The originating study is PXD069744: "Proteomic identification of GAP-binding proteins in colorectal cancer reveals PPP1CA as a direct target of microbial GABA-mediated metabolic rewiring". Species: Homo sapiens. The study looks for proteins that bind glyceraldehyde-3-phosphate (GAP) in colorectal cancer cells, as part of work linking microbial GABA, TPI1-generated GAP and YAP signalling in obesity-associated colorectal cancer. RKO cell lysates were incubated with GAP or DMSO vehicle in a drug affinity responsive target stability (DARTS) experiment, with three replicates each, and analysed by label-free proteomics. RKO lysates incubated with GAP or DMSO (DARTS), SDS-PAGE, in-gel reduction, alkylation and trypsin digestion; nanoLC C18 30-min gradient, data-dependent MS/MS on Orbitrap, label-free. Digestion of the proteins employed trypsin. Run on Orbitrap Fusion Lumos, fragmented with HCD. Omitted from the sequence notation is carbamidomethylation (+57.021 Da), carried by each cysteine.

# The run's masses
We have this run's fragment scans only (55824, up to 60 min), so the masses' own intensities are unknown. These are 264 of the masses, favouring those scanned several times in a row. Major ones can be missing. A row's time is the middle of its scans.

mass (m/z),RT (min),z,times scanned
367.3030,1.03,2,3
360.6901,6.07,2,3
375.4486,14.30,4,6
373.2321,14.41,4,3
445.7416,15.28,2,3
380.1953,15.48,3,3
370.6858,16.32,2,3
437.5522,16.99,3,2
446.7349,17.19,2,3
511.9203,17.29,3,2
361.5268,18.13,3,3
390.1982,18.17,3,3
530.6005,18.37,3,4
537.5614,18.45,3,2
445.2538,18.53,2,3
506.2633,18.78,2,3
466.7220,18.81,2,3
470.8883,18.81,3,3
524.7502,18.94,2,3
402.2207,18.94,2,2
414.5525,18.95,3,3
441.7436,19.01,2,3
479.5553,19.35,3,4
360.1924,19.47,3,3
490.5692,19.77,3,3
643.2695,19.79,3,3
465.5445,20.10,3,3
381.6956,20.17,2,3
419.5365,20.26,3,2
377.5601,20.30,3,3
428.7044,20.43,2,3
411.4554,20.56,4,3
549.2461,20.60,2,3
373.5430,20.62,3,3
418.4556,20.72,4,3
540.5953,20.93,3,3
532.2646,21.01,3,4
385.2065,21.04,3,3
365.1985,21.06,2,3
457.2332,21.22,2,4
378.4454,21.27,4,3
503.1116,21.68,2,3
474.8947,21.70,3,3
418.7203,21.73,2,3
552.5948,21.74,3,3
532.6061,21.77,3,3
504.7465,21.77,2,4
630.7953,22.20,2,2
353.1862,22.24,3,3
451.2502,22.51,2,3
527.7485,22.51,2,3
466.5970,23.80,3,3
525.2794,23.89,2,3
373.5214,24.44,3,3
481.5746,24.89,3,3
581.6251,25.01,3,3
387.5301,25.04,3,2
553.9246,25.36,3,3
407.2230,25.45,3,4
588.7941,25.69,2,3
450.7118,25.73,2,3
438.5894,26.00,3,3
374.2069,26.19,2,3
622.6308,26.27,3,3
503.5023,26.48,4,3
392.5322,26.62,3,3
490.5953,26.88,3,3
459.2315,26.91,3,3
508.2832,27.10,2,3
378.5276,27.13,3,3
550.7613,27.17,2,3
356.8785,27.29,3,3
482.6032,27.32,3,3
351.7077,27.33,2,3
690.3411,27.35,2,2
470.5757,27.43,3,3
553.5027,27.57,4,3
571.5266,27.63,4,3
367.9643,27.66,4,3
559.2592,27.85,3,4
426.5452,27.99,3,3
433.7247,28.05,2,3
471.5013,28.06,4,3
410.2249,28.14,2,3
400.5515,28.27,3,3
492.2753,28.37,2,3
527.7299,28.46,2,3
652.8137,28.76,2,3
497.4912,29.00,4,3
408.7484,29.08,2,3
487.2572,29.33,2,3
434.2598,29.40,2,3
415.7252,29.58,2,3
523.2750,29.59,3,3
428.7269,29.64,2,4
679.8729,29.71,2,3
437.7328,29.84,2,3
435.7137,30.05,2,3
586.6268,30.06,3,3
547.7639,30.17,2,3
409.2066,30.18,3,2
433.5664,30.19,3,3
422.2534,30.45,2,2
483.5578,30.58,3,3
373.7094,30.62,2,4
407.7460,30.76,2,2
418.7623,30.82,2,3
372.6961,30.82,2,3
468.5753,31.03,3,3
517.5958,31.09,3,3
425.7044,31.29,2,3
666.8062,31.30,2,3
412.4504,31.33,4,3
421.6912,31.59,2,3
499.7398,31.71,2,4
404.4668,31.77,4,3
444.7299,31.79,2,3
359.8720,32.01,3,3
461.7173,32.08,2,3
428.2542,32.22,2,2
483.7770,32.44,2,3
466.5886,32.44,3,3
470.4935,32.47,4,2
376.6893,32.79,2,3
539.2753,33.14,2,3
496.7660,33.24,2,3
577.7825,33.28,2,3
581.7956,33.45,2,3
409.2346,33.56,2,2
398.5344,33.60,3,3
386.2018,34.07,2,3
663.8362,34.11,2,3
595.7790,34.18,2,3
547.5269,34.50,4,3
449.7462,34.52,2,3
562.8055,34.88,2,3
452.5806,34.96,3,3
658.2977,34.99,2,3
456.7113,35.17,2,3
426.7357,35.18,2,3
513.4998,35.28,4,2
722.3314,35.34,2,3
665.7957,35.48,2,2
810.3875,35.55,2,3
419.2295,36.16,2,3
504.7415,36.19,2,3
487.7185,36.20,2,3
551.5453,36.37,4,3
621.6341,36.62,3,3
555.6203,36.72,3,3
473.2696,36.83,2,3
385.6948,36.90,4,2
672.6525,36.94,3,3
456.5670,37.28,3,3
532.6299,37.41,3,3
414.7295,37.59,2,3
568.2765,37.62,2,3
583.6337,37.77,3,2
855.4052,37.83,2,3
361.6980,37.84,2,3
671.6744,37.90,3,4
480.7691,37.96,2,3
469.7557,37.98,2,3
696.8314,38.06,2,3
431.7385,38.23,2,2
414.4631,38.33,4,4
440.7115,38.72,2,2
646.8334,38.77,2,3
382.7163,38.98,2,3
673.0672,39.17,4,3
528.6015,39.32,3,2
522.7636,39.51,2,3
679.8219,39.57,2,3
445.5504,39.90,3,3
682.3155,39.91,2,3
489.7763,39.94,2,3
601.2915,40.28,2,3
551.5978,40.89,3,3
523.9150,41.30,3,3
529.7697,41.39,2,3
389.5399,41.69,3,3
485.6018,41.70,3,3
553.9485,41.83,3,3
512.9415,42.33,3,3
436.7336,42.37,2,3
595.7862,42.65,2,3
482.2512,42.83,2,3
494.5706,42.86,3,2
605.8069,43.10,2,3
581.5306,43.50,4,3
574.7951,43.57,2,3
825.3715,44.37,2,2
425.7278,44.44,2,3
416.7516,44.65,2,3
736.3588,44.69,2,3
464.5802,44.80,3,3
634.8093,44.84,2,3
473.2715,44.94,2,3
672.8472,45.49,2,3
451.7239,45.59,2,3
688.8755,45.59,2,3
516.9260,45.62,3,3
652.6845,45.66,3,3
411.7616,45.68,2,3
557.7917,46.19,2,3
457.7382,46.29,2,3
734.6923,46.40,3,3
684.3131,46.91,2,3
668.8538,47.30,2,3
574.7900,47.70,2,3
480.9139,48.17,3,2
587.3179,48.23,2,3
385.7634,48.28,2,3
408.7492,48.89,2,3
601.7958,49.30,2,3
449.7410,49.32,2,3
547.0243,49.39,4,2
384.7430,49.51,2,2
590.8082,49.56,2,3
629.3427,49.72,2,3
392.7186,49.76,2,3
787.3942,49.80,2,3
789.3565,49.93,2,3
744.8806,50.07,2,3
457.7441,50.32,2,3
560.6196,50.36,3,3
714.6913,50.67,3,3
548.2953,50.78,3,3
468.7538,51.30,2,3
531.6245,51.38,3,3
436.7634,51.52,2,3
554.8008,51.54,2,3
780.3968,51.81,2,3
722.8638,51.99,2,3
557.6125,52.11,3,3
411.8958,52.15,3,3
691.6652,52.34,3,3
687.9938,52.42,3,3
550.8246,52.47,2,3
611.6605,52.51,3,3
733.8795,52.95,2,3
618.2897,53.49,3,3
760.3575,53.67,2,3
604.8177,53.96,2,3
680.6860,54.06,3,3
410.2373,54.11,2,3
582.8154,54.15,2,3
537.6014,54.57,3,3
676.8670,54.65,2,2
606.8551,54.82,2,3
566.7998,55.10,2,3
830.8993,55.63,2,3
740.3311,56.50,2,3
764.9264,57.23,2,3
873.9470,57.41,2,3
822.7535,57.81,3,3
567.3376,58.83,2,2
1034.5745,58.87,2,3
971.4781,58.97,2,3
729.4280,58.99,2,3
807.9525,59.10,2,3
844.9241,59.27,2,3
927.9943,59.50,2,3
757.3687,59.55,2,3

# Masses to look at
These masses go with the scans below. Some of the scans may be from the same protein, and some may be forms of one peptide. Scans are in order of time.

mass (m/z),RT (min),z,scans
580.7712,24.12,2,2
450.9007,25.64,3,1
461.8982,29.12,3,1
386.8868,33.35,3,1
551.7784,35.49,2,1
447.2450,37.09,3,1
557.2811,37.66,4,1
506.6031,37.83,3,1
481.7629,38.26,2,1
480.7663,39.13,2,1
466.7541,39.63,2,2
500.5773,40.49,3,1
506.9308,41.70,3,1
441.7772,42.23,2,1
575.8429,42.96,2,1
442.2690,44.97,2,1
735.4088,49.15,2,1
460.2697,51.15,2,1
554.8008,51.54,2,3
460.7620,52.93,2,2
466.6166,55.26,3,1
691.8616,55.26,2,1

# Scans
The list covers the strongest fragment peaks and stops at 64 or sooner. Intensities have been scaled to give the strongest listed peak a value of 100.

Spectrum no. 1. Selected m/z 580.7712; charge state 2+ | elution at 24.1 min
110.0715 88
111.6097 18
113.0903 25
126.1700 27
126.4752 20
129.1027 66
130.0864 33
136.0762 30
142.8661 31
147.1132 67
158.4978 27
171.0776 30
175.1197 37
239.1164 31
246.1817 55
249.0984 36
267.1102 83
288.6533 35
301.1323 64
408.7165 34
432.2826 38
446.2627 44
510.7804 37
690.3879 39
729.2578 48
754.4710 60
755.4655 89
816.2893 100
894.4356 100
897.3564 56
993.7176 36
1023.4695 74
Candidate peptides:
* HESQ[Deamidated]MDSVVK | 95%
From: Receptor expression-enhancing protein 5 (REEP5, Q00765)
Fragment assignments: y8 at 894.4356, b7 at 816.2893, H immonium at 110.0715, b2 at 267.1102, y9 at 1023.4695, y1 at 147.1132, y1-H2O at 129.1027, b8-H2O at 897.3564, y2 at 246.1817, b6 at 729.2578, y4 at 432.2826, b2-H2O at 249.0984, y1-NH3 at 130.0864, a2 at 239.1164

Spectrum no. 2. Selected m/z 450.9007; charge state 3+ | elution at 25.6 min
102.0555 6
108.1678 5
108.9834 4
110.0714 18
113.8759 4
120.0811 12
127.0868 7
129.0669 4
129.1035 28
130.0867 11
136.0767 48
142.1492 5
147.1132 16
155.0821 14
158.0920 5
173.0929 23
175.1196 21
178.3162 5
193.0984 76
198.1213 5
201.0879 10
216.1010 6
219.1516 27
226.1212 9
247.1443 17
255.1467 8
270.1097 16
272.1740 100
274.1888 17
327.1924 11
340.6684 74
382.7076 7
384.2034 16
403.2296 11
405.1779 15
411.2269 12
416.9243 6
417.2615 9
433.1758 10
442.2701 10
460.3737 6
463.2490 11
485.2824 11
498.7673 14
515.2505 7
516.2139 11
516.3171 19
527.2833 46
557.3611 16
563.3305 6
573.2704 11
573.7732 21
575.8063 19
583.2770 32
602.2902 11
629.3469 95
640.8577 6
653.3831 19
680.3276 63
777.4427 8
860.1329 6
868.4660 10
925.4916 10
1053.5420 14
Candidate peptides:
* AEPGAGSQHLEVR | 99%
From: DNA replication licensing factor MCM6 (MCM6, Q14566)
Fragment assignments: y10^2+ at 527.2833, a2 at 173.0929, y1 at 175.1196, y11^2+ at 575.8063, y4 at 516.3171, y5 at 653.3831, H immonium at 110.0714, y2 at 274.1888, y11^3+ at 384.2034, y9^2+ at 498.7673, y10 at 1053.5420, y8^2+ at 463.2490, y3 at 403.2296, y5^2+ at 327.1924, b2 at 201.0879, y7 at 868.4660, y8 at 925.4916, int PGA at 226.1212, y6-NH3^2+ at 382.7076, int AGS at 216.1010, E immonium at 102.0555, y1-NH3 at 158.0920

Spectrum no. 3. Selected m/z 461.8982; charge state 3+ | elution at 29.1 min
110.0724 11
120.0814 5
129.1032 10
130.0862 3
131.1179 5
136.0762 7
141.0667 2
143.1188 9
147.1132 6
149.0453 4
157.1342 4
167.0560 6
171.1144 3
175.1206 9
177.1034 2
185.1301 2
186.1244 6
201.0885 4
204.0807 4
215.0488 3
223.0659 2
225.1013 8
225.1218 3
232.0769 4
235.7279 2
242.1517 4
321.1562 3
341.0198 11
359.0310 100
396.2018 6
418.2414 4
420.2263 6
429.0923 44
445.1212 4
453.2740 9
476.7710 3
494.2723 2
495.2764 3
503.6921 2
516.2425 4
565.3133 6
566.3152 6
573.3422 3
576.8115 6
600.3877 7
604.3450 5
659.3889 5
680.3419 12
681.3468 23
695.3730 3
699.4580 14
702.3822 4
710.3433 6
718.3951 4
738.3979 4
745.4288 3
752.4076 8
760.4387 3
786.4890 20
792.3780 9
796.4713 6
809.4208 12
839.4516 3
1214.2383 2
Candidate peptides:
* ACAELHQ[Deamidated]NVNVK | 85%
* anything else | 15%
From: Vacuolar protein sorting-associated protein 35 (VPS35, Q96QK1)
Fragment assignments: H immonium at 110.0724, y1-H2O at 129.1032, y1 at 147.1132, y7^2+ at 420.2263, y10^2+ at 576.8115, y6 at 702.3822, b2 at 232.0769, a2 at 204.0807, y1-NH3 at 130.0862, y8^2+ at 476.7710, y7 at 839.4516, y5 at 573.3422

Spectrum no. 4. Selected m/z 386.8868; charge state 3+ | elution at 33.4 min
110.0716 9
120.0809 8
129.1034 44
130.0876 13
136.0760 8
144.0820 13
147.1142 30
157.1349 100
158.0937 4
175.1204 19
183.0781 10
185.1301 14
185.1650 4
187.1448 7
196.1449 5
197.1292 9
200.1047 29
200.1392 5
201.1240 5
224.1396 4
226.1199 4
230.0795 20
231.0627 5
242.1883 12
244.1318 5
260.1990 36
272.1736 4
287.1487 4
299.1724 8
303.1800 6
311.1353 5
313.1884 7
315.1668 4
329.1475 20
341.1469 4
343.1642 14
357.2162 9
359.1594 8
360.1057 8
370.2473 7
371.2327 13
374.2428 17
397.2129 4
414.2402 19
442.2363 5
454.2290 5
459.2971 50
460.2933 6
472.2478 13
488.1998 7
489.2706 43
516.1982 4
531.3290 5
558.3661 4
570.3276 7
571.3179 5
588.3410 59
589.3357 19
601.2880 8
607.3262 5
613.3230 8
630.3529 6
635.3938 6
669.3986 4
Candidate peptides:
* LKDDEVAQLK | 98%
From: L-lactate dehydrogenase B chain (LDHB, P07195)
Fragment assignments: y4 at 459.2971, y1-H2O at 129.1034, y2 at 260.1990, y1 at 147.1142, y3-NH3 at 371.2327, y1-NH3 at 130.0876, b4 at 472.2478, b2 at 242.1883, b3 at 357.2162, int DDE at 360.1057, int KDD at 359.1594, b5 at 601.2880, int VAQ at 299.1724, int AQL at 313.1884, int KDDE at 488.1998, y3-H2O at 370.2473, b4-H2O at 454.2290, y5 at 558.3661, y6-H2O at 669.3986

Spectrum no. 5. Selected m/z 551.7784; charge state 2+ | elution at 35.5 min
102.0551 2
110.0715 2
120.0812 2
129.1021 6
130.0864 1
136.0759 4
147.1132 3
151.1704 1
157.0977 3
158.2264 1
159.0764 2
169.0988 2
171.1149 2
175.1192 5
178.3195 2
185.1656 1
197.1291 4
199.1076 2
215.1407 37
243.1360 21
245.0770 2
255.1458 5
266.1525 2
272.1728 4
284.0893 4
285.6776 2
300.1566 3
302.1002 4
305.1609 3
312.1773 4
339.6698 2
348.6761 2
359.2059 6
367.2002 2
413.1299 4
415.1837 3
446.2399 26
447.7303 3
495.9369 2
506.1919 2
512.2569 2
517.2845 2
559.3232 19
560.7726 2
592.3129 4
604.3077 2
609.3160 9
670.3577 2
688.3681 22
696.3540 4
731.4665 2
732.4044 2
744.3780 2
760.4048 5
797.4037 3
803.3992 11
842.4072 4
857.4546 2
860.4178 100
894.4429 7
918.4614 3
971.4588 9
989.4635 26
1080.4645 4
Candidate peptides:
* LEGDQ[Deamidated]ISSPR | 99%
From: Uridine phosphorylase 1 (UPP1, Q16831)
Fragment assignments: y8 at 860.4178, a2 at 215.1407, y9 at 989.4635, y4 at 446.2399, y6 at 688.3681, b2 at 243.1360, y5 at 559.3232, y7 at 803.3992, y9-H2O at 971.4588, y3 at 359.2059, y1 at 175.1192, y2-NH3 at 255.1458, int EGD-H2O at 284.0893, y8-H2O at 842.4072, int EGD at 302.1002, y2 at 272.1728, b3 at 300.1566, b4 at 415.1837, E immonium at 102.0551, y6-H2O at 670.3577, int DQ[Deamidated] at 245.0770

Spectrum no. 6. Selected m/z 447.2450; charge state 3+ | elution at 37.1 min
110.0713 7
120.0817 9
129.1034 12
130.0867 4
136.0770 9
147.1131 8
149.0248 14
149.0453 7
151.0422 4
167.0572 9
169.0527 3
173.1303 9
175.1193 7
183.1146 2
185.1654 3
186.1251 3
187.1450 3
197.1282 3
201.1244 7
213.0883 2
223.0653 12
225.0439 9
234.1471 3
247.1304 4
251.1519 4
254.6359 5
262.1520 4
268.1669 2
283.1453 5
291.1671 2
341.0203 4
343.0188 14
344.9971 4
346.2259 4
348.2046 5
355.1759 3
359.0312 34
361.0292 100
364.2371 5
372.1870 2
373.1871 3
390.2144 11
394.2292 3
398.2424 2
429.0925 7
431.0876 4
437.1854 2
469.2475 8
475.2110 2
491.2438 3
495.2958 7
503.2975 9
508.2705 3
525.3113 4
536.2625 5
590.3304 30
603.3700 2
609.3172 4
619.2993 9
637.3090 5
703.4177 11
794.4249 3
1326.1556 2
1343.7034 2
Candidate peptides:
* AGGHNVTISLQSR | 99%
From: 26S proteasome non-ATPase regulatory subunit 1 (PSMD1, Q99460)
Fragment assignments: y5 at 590.3304, y3 at 390.2144, y6 at 703.4177, y4 at 503.2975, b7-H2O at 619.2993, H immonium at 110.0713, y1 at 175.1193, b6 at 536.2625, b7 at 637.3090, y2 at 262.1520, a7 at 609.3172, y3-NH3 at 373.1871, a6 at 508.2705, y7-NH3^2+ at 394.2292, b5 at 437.1854

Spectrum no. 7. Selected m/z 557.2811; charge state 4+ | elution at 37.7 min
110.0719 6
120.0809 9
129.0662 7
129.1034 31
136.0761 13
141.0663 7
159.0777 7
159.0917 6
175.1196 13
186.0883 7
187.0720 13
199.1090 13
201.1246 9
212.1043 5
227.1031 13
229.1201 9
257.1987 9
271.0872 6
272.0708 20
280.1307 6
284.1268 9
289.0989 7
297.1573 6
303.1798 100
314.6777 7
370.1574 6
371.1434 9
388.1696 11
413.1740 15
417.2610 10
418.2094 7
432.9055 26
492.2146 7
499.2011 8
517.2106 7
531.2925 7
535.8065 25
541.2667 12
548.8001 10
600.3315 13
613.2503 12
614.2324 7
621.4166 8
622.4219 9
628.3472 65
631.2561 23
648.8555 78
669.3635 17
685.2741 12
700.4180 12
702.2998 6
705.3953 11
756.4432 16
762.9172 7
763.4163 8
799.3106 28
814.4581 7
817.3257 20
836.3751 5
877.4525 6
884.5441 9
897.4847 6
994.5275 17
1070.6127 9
Candidate peptides:
* QCVENADLPEGEKKPIDQR | 99%
From: 26S proteasome non-ATPase regulatory subunit 1 (PSMD1, Q99460)
Fragment assignments: y2 at 303.1798, y11^2+ at 648.8555, y5 at 628.3472, b7-H2O at 799.3106, y11^3+ at 432.9055, y9^2+ at 535.8065, b5 at 631.2561, b2-NH3 at 272.0708, b7 at 817.3257, int PEGEKK at 669.3635, y6 at 756.4432, int PEGE at 413.1740, y10^2+ at 600.3315, int PE-CO at 199.1090, int AD at 187.0720, int PE at 227.1031, y1 at 175.1196, int PEGEK at 541.2667, b5-H2O at 613.2503, b6-NH3 at 685.2741, y12^2+ at 705.3953, b3 at 388.1696, int VE-CO at 201.1246, int PEG at 284.1268, y9 at 1070.6127, y7 at 884.5441, int KK at 257.1987, int VE at 229.1201, b3-NH3 at 371.1434, b4-H2O at 499.2011, y13^2+ isotope at 763.4163, b5-NH3 at 614.2324, y3 at 418.2094, b4 at 517.2106, int AD-CO at 159.0777, y5^2+ at 314.6777, y4 at 531.2925, y13^2+ at 762.9172, int NA at 186.0883, b2 at 289.0989, b6 at 702.2998, b2-H2O at 271.0872, b3-H2O at 370.1574

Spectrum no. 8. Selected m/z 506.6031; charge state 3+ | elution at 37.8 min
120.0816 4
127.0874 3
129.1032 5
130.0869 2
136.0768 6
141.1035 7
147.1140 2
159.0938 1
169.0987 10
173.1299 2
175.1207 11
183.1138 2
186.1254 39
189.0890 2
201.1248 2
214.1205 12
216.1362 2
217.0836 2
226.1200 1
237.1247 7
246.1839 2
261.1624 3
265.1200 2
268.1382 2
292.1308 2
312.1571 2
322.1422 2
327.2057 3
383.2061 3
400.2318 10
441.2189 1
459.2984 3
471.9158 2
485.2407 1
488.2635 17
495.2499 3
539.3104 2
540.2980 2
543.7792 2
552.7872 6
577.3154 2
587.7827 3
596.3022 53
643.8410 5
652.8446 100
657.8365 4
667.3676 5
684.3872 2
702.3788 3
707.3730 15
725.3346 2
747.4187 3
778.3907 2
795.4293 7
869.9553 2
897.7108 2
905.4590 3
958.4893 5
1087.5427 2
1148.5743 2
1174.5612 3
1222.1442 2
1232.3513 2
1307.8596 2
Candidate peptides:
* NVLSEYQQRPQR | 99%
From: Uridine phosphorylase 1 (UPP1, Q16831)
Fragment assignments: y10^2+ at 652.8446, y9^2+ at 596.3022, a2 at 186.1254, y7^2+ at 488.2635, b2 at 214.1205, y1 at 175.1207, y3 at 400.2318, y6-NH3 at 795.4293, y8^2+ at 552.7872, Y immonium at 136.0768, y5-NH3 at 667.3676, y10-H2O^2+ at 643.8410, y7-NH3 at 958.4893, b3 at 327.2057, y9-NH3^2+ at 587.7827, y9-NH3 at 1174.5612, y3-NH3 at 383.2061, y11^2+ at 702.3788, int LS-CO at 173.1299, y4-NH3 at 539.3104, int SE at 217.0836, y8-NH3 at 1087.5427, int SE-CO at 189.0890, y8-H2O^2+ at 543.7792, int YQ at 292.1308, int LS-H2O at 183.1138, int LS at 201.1248, int PQ at 226.1200

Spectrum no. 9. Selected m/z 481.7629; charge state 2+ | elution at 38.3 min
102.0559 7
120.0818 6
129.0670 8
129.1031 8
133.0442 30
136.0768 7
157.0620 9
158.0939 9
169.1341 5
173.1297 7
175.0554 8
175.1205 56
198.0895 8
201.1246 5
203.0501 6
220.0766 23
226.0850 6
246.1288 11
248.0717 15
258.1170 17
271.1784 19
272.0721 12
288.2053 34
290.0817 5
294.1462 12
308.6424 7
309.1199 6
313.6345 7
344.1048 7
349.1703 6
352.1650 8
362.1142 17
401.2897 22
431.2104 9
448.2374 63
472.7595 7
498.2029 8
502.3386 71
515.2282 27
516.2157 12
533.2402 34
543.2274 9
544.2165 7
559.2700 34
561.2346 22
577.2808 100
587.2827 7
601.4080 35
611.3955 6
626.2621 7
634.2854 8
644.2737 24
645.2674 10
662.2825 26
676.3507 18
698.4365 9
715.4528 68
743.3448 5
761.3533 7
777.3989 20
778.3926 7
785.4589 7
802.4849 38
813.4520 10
Candidate peptides:
* CSNVTIIR | 99%
From: Uridine phosphorylase 1 (UPP1, Q16831)
Fragment assignments: y4 at 502.3386, y6 at 715.4528, y1 at 175.1205, y7 at 802.4849, y5 at 601.4080, y2 at 288.2053, a1 at 133.0442, a2 at 220.0766, y3 at 401.2897, y2-NH3 at 271.1784, b3 at 362.1142, b2 at 248.0717, y1-NH3 at 158.0939, parent-H2O^2+ at 472.7595, b3-H2O at 344.1048, int VT-CO at 173.1297, y7-NH3 at 785.4589, int VT at 201.1246

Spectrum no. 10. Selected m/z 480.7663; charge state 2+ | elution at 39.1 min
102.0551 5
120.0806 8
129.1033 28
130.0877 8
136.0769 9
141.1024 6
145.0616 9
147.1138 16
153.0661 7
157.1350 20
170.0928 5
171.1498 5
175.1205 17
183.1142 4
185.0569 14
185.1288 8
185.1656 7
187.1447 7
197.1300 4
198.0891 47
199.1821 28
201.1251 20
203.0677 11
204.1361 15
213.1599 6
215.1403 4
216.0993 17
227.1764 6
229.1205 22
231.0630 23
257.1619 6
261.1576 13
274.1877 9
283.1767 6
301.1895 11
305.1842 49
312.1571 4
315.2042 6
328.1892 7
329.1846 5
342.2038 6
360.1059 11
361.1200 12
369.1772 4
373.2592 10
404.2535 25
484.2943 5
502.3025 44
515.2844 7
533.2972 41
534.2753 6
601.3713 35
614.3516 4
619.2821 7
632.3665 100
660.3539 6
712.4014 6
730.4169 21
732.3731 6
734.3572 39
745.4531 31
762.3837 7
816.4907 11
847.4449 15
Candidate peptides:
* IIAQ[Deamidated]CLNK | 80%
* anything else | 20%
From: NADH dehydrogenase [ubiquinone] iron-sulfur protein 2, mitochondrial (NDUFS2, O75306), if the peptide is right
Fragment assignments: y6 at 734.3572, a2 at 199.1821, y1-H2O at 129.1033, y1 at 147.1138, y7 at 847.4449, y2 at 261.1576, y1-NH3 at 130.0877, b2 at 227.1764, y4 at 534.2753

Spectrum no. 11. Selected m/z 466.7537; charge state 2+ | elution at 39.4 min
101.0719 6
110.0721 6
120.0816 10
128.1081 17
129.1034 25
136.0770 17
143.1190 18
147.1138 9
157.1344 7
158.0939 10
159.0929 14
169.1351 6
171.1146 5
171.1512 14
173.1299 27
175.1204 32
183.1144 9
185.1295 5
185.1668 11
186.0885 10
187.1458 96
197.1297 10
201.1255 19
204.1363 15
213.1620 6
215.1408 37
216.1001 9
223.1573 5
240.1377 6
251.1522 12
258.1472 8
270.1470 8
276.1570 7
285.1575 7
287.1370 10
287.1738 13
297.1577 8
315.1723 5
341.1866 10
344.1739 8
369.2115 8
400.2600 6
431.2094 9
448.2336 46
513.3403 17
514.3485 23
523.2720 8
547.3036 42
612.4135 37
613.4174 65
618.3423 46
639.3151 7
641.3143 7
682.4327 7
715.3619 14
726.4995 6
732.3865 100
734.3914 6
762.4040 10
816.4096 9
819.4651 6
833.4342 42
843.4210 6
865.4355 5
Candidate peptides:
* VTNAVSWR | 99%
From: AP-1 complex subunit mu-1 (AP1M1, Q9BXS5) (or a close relative)
Fragment assignments: y6 at 732.3865, y5 at 618.3423, y3 at 448.2336, y4 at 547.3036, y7 at 833.4342, y1 at 175.1204, a2 at 173.1299, b2 at 201.1255, int AV-CO at 143.1190, W immonium at 159.0929, y6-NH3 at 715.3619, a3 at 287.1738, int TNA at 287.1370, y1-NH3 at 158.0939, int NA at 186.0885, b2-H2O at 183.1144, int TN at 216.1001, y3-NH3 at 431.2094, y7-NH3 at 816.4096, int AVS at 258.1472, b3-H2O at 297.1577, y2-NH3 at 344.1739, int NAV at 285.1575, int AVS-H2O at 240.1377, int AV at 171.1146, b3 at 315.1723

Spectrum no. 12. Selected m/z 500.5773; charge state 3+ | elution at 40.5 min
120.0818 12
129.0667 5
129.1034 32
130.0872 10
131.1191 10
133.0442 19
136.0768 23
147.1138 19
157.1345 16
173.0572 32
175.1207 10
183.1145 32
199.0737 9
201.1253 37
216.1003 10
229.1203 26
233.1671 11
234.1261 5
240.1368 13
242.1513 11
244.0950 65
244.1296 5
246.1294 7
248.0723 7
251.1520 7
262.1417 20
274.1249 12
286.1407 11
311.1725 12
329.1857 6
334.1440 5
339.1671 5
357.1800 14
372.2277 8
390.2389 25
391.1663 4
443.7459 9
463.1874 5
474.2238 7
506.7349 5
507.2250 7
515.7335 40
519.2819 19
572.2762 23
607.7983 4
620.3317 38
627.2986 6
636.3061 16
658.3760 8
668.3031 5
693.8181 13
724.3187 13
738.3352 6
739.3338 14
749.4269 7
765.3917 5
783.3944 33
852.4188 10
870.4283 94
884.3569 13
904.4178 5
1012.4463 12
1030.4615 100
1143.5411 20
Candidate peptides:
* LDGALCSYTEKDK | 99%
From: Uridine phosphorylase 1 (UPP1, Q16831)
Fragment assignments: y8 at 1030.4615, y7 at 870.4283, int DGA at 244.0950, y8^2+ at 515.7335, y5 at 620.3317, a2 at 201.1253, y6 at 783.3944, int DG at 173.0572, y1-H2O at 129.1034, b2 at 229.1203, y3 at 390.2389, Y immonium at 136.0768, y9^2+ at 572.2762, y9 at 1143.5411, y2 at 262.1417, C(cam) immonium at 133.0442, y4 at 519.2819, y1 at 147.1138, y11^2+ at 636.3061, b4 at 357.1800, y12^2+ at 693.8181, int LC at 274.1249, y8-H2O at 1012.4463, b3 at 286.1407, int GAL at 242.1513, y7-H2O at 852.4188, y1-NH3 at 130.0872, y3-H2O at 372.2277, int LC-CO at 246.1294, int CS at 248.0723, y8-NH3^2+ at 507.2250, int TEKD at 474.2238, a4 at 329.1857, y11-H2O^2+ at 627.2986, y6-H2O at 765.3917, y2-H2O at 244.1296, int GA at 129.0667, b12-H2O^2+ at 668.3031, b4-H2O at 339.1671, y10^2+ at 607.7983

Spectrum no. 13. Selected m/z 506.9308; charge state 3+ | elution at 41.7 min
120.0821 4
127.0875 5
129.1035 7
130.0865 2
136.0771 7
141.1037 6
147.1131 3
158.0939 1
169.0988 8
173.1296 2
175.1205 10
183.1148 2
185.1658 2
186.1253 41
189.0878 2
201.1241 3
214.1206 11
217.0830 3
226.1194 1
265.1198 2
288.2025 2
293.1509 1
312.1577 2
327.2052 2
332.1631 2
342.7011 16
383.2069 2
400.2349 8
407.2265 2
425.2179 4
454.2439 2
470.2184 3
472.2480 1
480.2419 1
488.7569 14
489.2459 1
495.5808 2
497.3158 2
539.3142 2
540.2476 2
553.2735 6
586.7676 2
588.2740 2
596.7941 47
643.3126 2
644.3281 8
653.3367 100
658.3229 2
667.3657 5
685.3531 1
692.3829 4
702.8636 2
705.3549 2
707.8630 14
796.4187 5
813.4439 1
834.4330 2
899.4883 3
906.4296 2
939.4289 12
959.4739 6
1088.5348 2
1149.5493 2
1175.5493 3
Relative to scan 8, this peptide measures about 0.98 Da heavier. Recurring here: that scan's b2, b3, y1 and y3. Shifted by that mass, divided by the ion's charge: scan 8's y7^2+ to 488.7569, y8^2+ to 553.2735, y9^2+ to 596.7941, y10^2+ to 653.3367, y11^2+ to 702.8636.
Candidate peptides:
* NVLSEYQ[Deamidated]QRPQR | 95%
* NVLSEYQQ[Deamidated]RPQR | 5%
From: Uridine phosphorylase 1 (UPP1, Q16831)
Fragment assignments, assuming the first: y10^2+ at 653.3367, y9^2+ at 596.7941, a2 at 186.1253, y5^2+ at 342.7011, y7^2+ at 488.7569, b2 at 214.1206, y1 at 175.1205, y3 at 400.2349, y10-H2O^2+ at 644.3281, Y immonium at 136.0771, y7-NH3 at 959.4739, y8^2+ at 553.2735, y6-NH3 at 796.4187, y5-NH3 at 667.3657, int LS at 201.1241, int SE at 217.0830, y9-NH3 at 1175.5493, y11^2+ at 702.8636, y6^2+ at 407.2265, int SE-CO at 189.0878, int LS-CO at 173.1296, b3 at 327.2052, y9-NH3^2+ at 588.2740, int LS-H2O at 183.1148, y4-NH3 at 539.3142, y3-NH3 at 383.2069, y8-NH3 at 1088.5348, y7-NH3^2+ at 480.2419, y1-NH3 at 158.0939, int PQ at 226.1194, y6 at 813.4439

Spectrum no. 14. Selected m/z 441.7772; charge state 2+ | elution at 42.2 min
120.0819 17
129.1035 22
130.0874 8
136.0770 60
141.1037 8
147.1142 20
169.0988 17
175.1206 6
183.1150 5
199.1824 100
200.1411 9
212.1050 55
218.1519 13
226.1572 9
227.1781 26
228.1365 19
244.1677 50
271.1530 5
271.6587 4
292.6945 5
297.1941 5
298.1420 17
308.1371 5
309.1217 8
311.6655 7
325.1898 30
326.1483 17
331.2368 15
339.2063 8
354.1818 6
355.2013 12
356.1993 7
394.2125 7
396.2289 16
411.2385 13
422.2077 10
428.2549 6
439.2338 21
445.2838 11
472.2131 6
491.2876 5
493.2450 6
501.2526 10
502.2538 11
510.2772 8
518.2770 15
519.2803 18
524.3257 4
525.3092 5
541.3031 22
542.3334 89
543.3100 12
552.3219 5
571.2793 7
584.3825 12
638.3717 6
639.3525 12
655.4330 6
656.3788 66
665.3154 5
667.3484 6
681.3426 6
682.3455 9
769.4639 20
Candidate peptides:
* LLNPNIAK | 99%
From: Uridine phosphorylase 1 (UPP1, Q16831)
Fragment assignments: a2 at 199.1824, y5 at 542.3334, y6 at 656.3788, int LNP at 325.1898, b2 at 227.1781, y1-H2O at 129.1035, int LNPN at 439.2338, y1 at 147.1142, y7 at 769.4639, int NPN at 326.1483, int PNIA at 396.2289, y3 at 331.2368, y2 at 218.1519, y6-NH3 at 639.3525, y4 at 445.2838, y2-H2O at 200.1411, y1-NH3 at 130.0874, y4-NH3 at 428.2549, y5-NH3 at 525.3092, b5 at 552.3219, a5 at 524.3257

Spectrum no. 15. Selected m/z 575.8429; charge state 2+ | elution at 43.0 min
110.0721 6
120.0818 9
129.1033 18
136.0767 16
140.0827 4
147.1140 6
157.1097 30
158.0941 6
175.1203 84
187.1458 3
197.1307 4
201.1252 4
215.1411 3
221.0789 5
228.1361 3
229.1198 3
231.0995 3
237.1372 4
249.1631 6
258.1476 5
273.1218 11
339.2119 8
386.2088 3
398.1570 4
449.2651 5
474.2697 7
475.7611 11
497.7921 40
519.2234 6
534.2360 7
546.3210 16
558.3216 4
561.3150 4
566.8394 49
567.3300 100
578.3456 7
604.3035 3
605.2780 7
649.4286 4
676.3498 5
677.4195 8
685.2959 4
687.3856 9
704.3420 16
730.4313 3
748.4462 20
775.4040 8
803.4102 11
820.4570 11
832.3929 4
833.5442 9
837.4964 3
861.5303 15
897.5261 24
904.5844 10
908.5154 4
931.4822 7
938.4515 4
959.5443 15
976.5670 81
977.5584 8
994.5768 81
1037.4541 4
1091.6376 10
Candidate peptides:
* RPPINVAIDR | 99%
From: Ribonuclease P protein subunit p30 (RPP30, P78346)
Fragment assignments: parent-NH3^2+ at 567.3300, y1 at 175.1203, b9 at 976.5670, y9 at 994.5768, parent-H2O^2+ at 566.8394, y9^2+ at 497.7921, y1-H2O at 157.1097, y8 at 897.5261, b7 at 748.4462, b9-NH3 at 959.5443, b8 at 861.5303, y2-NH3 at 273.1218, y6 at 687.3856, a8 at 833.5442, y9-NH3 at 977.5584, b6^2+ at 339.2119, b6 at 677.4195, y4 at 474.2697, b5 at 578.3456, y1-NH3 at 158.0941, y8^2+ at 449.2651, b2-NH3 at 237.1372, int ID-CO at 201.1252, b5-NH3 at 561.3150, int IN at 228.1361, y3-NH3 at 386.2088, int ID at 229.1198

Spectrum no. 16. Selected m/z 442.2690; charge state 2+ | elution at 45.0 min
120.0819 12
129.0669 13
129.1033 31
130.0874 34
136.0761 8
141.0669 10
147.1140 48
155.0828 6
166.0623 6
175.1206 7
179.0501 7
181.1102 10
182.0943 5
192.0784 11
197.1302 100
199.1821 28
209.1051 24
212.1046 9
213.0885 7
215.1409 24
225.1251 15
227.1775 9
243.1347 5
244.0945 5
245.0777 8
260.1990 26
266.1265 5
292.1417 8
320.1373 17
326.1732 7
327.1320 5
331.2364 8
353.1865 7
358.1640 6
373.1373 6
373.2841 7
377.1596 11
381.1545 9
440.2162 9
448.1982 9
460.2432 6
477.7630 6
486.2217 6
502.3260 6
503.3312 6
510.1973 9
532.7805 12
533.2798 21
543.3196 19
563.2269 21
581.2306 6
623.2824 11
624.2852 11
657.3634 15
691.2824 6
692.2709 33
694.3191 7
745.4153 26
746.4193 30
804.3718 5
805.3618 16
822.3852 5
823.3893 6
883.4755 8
Against scan 14, this peptide measures about 0.98 Da heavier. The peaks in common include that scan's b2, y1 and y3. Shifted by that mass: that scan's y5 to 543.3196, y6 to 657.3634.
Candidate peptides:
* LLNPN[Deamidated]IAK | 95%
From: Uridine phosphorylase 1 (UPP1, Q16831)
Fragment assignments: y1 at 147.1140, y1-NH3 at 130.0874, y1-H2O at 129.1033, a2 at 199.1821, y5 at 543.3196, y6 at 657.3634, b2 at 227.1775, y3 at 331.2364

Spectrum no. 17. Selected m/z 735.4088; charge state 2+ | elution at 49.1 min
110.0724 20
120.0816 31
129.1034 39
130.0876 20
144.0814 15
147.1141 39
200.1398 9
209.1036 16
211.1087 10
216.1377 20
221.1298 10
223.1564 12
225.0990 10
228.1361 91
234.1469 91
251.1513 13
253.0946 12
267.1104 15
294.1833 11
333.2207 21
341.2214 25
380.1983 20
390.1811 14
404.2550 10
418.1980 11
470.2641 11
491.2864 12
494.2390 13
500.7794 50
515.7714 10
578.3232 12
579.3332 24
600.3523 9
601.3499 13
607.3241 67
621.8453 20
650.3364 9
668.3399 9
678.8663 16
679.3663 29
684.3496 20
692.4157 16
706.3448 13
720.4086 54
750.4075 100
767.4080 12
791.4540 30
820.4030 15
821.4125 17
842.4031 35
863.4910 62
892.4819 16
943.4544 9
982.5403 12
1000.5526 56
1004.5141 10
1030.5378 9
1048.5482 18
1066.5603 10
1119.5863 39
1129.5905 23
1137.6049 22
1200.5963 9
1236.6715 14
Candidate peptides:
* LNLEHIATSSAVSK | 99%
From: Vacuolar protein sorting-associated protein 35 (VPS35, Q96QK1)
Fragment assignments: y8 at 750.4075, b2 at 228.1361, y2 at 234.1469, b5 at 607.3241, y9 at 863.4910, y10 at 1000.5526, b6 at 720.4086, y10^2+ at 500.7794, y1 at 147.1141, y1-H2O at 129.1034, b11-H2O at 1119.5863, b7 at 791.4540, y7 at 679.3663, b3 at 341.2214, a5 at 579.3332, y11 at 1129.5905, b11 at 1137.6049, y3 at 333.2207, y2-H2O at 216.1377, H immonium at 110.0724, int LEH at 380.1983, y1-NH3 at 130.0876, y12^2+ at 621.8453, b10-H2O at 1048.5482, a6 at 692.4157, y13^2+ at 678.8663, int EH at 267.1104, b12 at 1236.6715, int HI at 251.1513, int NLEH at 494.2390, int HI-CO at 223.1564, y10-H2O at 982.5403, y6 at 578.3232, y5 at 491.2864, b4 at 470.2641, y4 at 404.2550, b2-NH3 at 211.1087, b10 at 1066.5603, a2 at 200.1398

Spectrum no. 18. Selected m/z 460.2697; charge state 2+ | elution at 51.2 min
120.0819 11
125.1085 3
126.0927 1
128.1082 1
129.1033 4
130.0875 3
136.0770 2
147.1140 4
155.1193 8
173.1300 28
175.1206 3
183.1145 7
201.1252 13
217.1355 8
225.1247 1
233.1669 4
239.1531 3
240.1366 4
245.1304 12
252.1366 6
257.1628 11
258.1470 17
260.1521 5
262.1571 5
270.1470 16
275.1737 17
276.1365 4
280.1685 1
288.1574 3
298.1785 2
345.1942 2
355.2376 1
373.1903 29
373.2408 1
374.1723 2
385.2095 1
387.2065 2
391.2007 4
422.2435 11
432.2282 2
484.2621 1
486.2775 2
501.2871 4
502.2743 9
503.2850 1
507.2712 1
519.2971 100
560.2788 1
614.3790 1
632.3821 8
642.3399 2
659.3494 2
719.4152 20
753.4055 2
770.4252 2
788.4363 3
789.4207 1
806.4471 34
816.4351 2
Candidate peptides:
* LSSLPFQK | 99%
From: Nuclear transport factor 2 (NUTF2, P61970)
Fragment assignments: y4 at 519.2971, y7 at 806.4471, int PFQ at 373.1903, a2 at 173.1300, y6 at 719.4152, y2-NH3 at 258.1470, y2 at 275.1737, b3-H2O at 270.1470, b2 at 201.1252, int PF at 245.1304, F immonium at 120.0819, y2-H2O at 257.1628, y3 at 422.2435, y4-NH3 at 502.2743, y5 at 632.3821, int PF-CO at 217.1355, b2-H2O at 183.1145, y4^2+ at 260.1521, y1 at 147.1140, y1-H2O at 129.1033, int FQ at 276.1365, y4-H2O at 501.2871, y7-H2O at 788.4363, b3 at 288.1574, y1-NH3 at 130.0875, int SLP at 298.1785, int LPFQ at 486.2775, int SSLP at 385.2095, int SLP-H2O at 280.1685, y7-NH3 at 789.4207

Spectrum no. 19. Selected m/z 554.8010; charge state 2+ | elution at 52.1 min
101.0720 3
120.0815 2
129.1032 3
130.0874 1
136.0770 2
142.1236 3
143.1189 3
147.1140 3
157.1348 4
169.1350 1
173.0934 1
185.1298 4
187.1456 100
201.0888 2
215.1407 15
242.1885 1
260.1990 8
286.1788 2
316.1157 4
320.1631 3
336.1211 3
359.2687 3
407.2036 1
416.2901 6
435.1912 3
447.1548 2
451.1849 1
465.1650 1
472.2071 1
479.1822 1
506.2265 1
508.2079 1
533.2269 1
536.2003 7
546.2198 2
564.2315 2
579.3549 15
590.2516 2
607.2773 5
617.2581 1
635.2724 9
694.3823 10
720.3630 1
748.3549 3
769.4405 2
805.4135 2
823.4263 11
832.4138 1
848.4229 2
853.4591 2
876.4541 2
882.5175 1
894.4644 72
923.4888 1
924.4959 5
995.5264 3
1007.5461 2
Candidate peptides:
* TIAQ[Deamidated]DYGVLK | 99%
From: Peroxiredoxin-1 (PRDX1, Q06830)
Fragment assignments: a2 at 187.1456, y8 at 894.4644, b2 at 215.1407, y5 at 579.3549, y7 at 823.4263, y6 at 694.3823, y2 at 260.1990, y4 at 416.2901, int IA-CO at 157.1348, int IA at 185.1298, int AQ[Deamidated]D at 316.1157, y1 at 147.1140, int DYG at 336.1211, int YGV at 320.1631, int DYGV at 435.1912, y3 at 359.2687, y1-H2O at 129.1032, Y immonium at 136.0770, b3 at 286.1788, int AQ[Deamidated] at 201.0888, y9 at 1007.5461, y8-H2O at 876.4541, y7-H2O at 805.4135, y2-H2O at 242.1885, y1-NH3 at 130.0874, int AQ[Deamidated]-CO at 173.0934, int Q[Deamidated]DYG at 465.1650, int AQ[Deamidated]DY at 479.1822

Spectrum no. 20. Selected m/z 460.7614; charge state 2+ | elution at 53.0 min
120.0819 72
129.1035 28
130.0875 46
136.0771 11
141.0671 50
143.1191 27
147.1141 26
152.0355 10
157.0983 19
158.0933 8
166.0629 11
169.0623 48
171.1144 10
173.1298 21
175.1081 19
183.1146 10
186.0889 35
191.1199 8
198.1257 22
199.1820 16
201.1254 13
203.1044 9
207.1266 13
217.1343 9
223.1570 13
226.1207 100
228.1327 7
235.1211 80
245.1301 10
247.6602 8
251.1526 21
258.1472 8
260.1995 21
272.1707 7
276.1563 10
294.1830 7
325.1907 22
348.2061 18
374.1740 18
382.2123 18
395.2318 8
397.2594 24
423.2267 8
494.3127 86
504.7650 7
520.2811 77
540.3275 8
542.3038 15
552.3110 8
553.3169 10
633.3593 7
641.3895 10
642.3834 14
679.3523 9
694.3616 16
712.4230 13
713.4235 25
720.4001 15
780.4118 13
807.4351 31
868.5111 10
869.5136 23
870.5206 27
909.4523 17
Against scan 18, this peptide measures about 0.98 Da heavier. The peaks in common include scan 18's b2 and y1. Moved by the same mass: scan 18's y2 to 276.1563, y3 to 423.2267, y4 to 520.2811, y5 to 633.3593, y6 to 720.4001.
Candidate peptides:
* LSSLPFQ[Deamidated]K | 99%
From: Nuclear transport factor 2 (NUTF2, P61970)
Fragment assignments: y4 at 520.2811, F immonium at 120.0819, y1-NH3 at 130.0875, y7 at 807.4351, y1-H2O at 129.1035, y1 at 147.1141, a2 at 173.1298, int PFQ[Deamidated] at 374.1740, y6 at 720.4001, b2 at 201.1254, y2 at 276.1563, b2-H2O at 183.1146, y2-H2O at 258.1472, y3 at 423.2267, y5 at 633.3593

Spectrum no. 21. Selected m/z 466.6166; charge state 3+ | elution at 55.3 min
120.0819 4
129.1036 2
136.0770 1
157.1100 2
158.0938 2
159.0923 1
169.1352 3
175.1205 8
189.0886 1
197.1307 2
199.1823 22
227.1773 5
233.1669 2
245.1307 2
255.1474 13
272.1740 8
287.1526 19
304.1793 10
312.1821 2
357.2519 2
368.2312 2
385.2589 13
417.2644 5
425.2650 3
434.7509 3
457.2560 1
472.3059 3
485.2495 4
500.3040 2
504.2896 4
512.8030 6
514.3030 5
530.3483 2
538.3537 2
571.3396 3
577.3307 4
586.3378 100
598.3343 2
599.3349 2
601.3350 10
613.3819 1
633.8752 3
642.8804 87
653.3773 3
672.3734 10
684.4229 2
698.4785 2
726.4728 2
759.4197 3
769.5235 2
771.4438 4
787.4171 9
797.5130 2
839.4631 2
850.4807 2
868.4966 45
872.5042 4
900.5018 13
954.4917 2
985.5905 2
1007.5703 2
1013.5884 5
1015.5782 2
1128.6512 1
Candidate peptides: no peptide assigned

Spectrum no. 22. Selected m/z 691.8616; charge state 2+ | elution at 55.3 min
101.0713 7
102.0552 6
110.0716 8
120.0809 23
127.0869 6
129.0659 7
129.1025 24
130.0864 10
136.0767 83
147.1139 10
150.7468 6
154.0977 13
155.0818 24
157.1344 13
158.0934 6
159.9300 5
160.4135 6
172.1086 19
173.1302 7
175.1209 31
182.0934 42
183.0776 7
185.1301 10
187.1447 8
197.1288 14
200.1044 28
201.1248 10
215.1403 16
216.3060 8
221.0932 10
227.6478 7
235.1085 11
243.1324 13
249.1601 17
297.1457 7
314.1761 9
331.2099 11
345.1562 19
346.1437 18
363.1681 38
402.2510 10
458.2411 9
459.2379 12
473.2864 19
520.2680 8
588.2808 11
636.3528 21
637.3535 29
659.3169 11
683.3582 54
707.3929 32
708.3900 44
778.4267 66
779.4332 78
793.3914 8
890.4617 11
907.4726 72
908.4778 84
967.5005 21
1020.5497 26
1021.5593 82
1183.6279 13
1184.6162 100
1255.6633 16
Candidate peptides:
* QAYLEAAYAAGVR | 99%
From: Uridine phosphorylase 1 (UPP1, Q16831)
Fragment assignments: y9 isotope at 908.4778, Y immonium at 136.0767, y9 at 907.4726, y8 at 778.4267, parent-NH3^2+ at 683.3582, b2-H2O at 182.0934, b3 at 363.1681, y7 at 707.3929, y1 at 175.1209, b2 at 200.1044, y10 at 1020.5497, y6 at 636.3528, b3-H2O at 345.1562, a2 at 172.1086, y5 at 473.2864, b3-NH3 at 346.1437, y11 at 1183.6279, b6-NH3 at 659.3169, int AY at 235.1085, y3 at 331.2099, y9-NH3 at 890.4617, b5-NH3 at 588.2808, y4 at 402.2510, int LEA at 314.1761, b4-H2O at 458.2411, b2-NH3 at 183.0776, a1 at 101.0713, int AG at 129.0659, y1-NH3 at 158.0934, E immonium at 102.0552

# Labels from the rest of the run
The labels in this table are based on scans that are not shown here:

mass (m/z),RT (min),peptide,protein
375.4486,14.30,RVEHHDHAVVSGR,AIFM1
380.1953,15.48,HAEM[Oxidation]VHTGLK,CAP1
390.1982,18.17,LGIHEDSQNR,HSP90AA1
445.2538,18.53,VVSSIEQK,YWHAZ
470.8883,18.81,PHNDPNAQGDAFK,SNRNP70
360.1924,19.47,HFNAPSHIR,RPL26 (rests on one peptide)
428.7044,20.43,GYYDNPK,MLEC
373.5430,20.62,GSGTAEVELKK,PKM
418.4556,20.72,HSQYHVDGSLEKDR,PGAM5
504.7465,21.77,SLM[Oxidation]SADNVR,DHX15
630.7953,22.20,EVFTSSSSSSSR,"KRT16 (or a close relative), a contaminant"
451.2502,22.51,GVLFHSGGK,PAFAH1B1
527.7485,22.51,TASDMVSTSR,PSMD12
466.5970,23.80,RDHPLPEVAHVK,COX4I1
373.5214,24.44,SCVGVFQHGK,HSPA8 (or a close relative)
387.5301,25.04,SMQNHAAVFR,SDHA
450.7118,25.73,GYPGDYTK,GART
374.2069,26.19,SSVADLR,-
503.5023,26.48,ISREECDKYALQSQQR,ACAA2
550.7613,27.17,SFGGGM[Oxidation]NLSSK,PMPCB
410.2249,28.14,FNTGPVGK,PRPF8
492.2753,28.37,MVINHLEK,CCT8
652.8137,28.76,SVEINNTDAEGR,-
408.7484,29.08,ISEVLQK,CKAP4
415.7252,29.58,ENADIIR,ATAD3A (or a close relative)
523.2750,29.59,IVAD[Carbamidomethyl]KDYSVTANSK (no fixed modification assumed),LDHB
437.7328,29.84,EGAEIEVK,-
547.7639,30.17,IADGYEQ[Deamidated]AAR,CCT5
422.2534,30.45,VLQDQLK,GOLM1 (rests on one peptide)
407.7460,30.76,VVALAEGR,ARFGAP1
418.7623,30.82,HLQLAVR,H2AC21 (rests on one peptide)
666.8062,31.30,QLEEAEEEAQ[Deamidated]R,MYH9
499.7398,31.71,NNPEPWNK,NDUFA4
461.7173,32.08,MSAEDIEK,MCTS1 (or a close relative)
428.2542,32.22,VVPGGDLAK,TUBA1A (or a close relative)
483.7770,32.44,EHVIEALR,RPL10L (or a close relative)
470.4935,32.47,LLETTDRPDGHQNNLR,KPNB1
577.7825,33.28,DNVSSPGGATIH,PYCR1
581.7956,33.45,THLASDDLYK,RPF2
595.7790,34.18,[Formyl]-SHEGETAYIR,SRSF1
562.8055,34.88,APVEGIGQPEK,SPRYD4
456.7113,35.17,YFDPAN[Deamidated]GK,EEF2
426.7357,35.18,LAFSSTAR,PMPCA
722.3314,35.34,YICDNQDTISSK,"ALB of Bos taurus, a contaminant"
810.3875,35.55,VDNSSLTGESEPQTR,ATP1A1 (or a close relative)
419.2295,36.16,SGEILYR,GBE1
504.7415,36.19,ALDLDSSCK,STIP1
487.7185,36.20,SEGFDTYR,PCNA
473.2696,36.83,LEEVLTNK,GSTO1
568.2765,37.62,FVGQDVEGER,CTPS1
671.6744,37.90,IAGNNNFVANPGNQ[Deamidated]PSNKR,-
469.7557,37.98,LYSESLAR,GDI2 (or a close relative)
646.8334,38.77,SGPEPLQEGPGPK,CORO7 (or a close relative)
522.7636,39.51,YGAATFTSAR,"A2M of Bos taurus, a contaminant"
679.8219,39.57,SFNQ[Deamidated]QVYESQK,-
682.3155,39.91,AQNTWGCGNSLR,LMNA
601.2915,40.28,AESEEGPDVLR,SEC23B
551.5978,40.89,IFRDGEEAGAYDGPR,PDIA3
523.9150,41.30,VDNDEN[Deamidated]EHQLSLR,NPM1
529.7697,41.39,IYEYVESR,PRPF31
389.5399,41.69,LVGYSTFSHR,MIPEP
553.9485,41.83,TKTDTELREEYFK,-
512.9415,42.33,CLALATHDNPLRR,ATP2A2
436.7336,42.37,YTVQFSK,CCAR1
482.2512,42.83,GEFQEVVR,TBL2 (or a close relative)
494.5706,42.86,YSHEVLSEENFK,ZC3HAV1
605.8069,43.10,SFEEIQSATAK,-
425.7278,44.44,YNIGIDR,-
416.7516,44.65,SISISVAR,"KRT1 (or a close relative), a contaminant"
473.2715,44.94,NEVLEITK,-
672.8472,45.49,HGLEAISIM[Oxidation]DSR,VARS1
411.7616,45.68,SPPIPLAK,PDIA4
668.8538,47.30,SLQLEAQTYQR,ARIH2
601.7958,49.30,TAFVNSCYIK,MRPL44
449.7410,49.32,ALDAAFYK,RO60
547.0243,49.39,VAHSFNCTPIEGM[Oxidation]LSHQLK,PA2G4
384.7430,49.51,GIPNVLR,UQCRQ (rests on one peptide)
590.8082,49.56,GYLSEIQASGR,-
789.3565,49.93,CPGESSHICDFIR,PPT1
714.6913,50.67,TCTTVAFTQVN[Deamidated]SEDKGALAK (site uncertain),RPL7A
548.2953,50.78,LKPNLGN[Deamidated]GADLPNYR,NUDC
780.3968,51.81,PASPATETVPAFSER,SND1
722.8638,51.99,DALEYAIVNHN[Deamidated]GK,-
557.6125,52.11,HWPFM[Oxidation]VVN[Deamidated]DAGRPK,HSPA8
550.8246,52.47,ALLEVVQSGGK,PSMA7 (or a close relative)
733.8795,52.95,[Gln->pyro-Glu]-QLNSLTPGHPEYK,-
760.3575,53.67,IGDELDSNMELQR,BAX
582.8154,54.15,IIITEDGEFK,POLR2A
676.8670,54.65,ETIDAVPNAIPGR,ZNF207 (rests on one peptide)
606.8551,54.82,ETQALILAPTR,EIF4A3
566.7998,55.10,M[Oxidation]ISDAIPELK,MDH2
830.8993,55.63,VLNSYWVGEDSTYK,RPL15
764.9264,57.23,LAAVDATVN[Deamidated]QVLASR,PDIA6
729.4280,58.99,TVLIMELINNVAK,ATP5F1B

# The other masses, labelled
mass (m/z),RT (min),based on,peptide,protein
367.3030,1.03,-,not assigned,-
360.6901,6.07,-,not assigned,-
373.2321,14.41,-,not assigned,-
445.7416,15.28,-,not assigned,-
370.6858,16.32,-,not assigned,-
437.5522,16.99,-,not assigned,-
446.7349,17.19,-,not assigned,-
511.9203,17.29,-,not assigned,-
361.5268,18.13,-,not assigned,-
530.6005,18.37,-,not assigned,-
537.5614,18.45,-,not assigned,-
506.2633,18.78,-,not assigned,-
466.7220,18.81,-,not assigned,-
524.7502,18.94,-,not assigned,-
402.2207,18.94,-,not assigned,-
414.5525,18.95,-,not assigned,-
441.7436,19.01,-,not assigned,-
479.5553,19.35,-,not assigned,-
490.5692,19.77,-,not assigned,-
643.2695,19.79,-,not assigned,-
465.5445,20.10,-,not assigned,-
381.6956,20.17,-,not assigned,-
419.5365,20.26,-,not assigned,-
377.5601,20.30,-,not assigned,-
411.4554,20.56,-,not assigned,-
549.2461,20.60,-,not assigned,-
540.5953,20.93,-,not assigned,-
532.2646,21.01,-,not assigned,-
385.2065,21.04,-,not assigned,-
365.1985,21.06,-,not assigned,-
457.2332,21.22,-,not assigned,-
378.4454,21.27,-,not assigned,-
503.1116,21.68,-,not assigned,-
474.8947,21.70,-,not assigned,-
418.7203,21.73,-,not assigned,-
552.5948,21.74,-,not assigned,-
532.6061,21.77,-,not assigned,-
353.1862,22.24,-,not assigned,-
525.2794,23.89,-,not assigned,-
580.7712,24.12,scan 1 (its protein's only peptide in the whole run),HESQ[Deamidated]MDSVVK,REEP5 (rests on one peptide)
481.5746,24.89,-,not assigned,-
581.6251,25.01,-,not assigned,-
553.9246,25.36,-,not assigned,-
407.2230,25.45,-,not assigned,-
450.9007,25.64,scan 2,AEPGAGSQHLEVR,MCM6
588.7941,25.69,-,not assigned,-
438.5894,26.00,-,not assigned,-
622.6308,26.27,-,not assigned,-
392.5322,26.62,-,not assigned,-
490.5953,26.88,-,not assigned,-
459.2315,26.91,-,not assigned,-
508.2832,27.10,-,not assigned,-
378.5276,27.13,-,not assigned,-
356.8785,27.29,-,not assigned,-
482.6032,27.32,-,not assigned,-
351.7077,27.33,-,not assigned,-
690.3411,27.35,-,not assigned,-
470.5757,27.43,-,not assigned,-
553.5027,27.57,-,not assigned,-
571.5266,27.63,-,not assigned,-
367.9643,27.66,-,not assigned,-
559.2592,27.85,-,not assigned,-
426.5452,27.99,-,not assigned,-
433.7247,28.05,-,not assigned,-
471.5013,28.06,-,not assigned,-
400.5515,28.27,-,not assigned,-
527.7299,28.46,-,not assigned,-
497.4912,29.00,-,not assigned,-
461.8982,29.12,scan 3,ACAELHQ[Deamidated]NVNVK,VPS35
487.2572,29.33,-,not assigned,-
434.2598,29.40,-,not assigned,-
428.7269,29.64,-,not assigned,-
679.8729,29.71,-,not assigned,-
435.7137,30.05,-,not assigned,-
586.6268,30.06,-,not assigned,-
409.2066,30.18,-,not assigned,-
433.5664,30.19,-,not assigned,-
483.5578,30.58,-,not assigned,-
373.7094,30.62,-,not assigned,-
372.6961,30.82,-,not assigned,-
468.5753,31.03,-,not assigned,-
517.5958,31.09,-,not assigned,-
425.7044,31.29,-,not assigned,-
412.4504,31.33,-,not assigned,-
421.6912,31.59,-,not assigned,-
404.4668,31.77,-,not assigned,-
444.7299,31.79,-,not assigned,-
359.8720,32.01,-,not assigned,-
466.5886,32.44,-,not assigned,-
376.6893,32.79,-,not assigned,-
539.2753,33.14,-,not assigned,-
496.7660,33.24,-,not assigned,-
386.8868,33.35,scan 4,LKDDEVAQLK,LDHB
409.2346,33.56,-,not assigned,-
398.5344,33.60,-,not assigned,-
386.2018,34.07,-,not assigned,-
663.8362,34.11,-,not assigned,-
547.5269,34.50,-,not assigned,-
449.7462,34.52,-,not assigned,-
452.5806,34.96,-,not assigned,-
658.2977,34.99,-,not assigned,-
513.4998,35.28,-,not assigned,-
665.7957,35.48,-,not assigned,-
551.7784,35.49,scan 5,LEGDQ[Deamidated]ISSPR,UPP1
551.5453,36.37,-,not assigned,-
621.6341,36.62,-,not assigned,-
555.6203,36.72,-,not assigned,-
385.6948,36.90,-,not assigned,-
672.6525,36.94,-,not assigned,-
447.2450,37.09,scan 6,AGGHNVTISLQSR,PSMD1
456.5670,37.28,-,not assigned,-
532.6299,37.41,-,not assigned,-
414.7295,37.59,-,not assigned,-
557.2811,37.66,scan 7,QCVENADLPEGEKKPIDQR,PSMD1
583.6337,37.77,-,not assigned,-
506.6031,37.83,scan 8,NVLSEYQQRPQR,UPP1
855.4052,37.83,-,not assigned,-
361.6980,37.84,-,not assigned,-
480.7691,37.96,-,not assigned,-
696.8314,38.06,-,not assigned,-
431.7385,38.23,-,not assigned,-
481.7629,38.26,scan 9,CSNVTIIR,UPP1
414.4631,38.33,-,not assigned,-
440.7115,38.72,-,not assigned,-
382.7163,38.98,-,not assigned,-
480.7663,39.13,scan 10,IIAQ[Deamidated]CLNK (uncertain),"NDUFS2, if the peptide is right"
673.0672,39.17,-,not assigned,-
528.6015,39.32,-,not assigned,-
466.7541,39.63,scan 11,VTNAVSWR,AP1M1 (or a close relative)
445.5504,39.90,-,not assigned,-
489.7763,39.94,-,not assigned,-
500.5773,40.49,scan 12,LDGALCSYTEKDK,UPP1
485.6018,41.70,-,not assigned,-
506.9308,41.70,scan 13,NVLSEYQ[Deamidated]QRPQR (site uncertain),UPP1
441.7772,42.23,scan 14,LLNPNIAK,UPP1
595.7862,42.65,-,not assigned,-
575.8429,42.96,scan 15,RPPINVAIDR,RPP30
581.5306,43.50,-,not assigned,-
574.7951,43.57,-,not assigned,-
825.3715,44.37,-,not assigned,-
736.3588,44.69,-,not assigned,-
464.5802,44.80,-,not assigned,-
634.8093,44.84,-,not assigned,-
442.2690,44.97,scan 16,LLNPN[Deamidated]IAK,UPP1
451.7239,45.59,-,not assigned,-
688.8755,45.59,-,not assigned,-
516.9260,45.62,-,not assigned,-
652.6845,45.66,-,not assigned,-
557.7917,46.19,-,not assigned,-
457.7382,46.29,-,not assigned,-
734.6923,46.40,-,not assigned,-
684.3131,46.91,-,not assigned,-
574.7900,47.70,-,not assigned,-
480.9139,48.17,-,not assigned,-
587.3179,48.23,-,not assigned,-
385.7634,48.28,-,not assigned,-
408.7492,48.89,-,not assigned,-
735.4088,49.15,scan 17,LNLEHIATSSAVSK,VPS35
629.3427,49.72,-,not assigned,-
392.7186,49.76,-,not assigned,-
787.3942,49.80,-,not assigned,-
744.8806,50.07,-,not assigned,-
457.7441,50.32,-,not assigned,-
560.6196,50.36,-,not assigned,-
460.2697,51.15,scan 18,LSSLPFQK,NUTF2
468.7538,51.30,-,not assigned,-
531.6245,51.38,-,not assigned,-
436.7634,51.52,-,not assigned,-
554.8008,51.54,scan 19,TIAQ[Deamidated]DYGVLK,PRDX1
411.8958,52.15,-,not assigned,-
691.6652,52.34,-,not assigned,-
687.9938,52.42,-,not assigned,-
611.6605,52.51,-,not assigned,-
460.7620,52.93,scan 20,LSSLPFQ[Deamidated]K,NUTF2
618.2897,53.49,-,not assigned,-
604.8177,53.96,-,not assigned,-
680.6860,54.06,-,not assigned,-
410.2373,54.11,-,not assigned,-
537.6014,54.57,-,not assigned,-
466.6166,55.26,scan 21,not assigned,-
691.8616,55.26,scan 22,QAYLEAAYAAGVR,UPP1
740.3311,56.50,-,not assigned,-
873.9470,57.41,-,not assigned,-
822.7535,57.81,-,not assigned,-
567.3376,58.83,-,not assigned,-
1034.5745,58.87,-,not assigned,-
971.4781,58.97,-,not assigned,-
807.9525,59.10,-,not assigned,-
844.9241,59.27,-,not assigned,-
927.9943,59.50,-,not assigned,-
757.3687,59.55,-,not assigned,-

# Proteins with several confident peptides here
- Scans 3 and 17: 2 peptides of Vacuolar protein sorting-associated protein 35 (VPS35, Q96QK1). These scans cover residues 285-296 and 383-396 of its 796 residues.
- Scans 5, 8, 9, 12, 13, 14, 16 and 22: 6 peptides of Uridine phosphorylase 1 (UPP1, Q16831). These scans cover residues 21-28, 131-138, 220-245 and 276-297 of its 310 residues.
- Scans 6 and 7: 2 peptides of 26S proteasome non-ATPase regulatory subunit 1 (PSMD1, Q99460). These scans cover residues 111-129 and 739-751 of its 953 residues.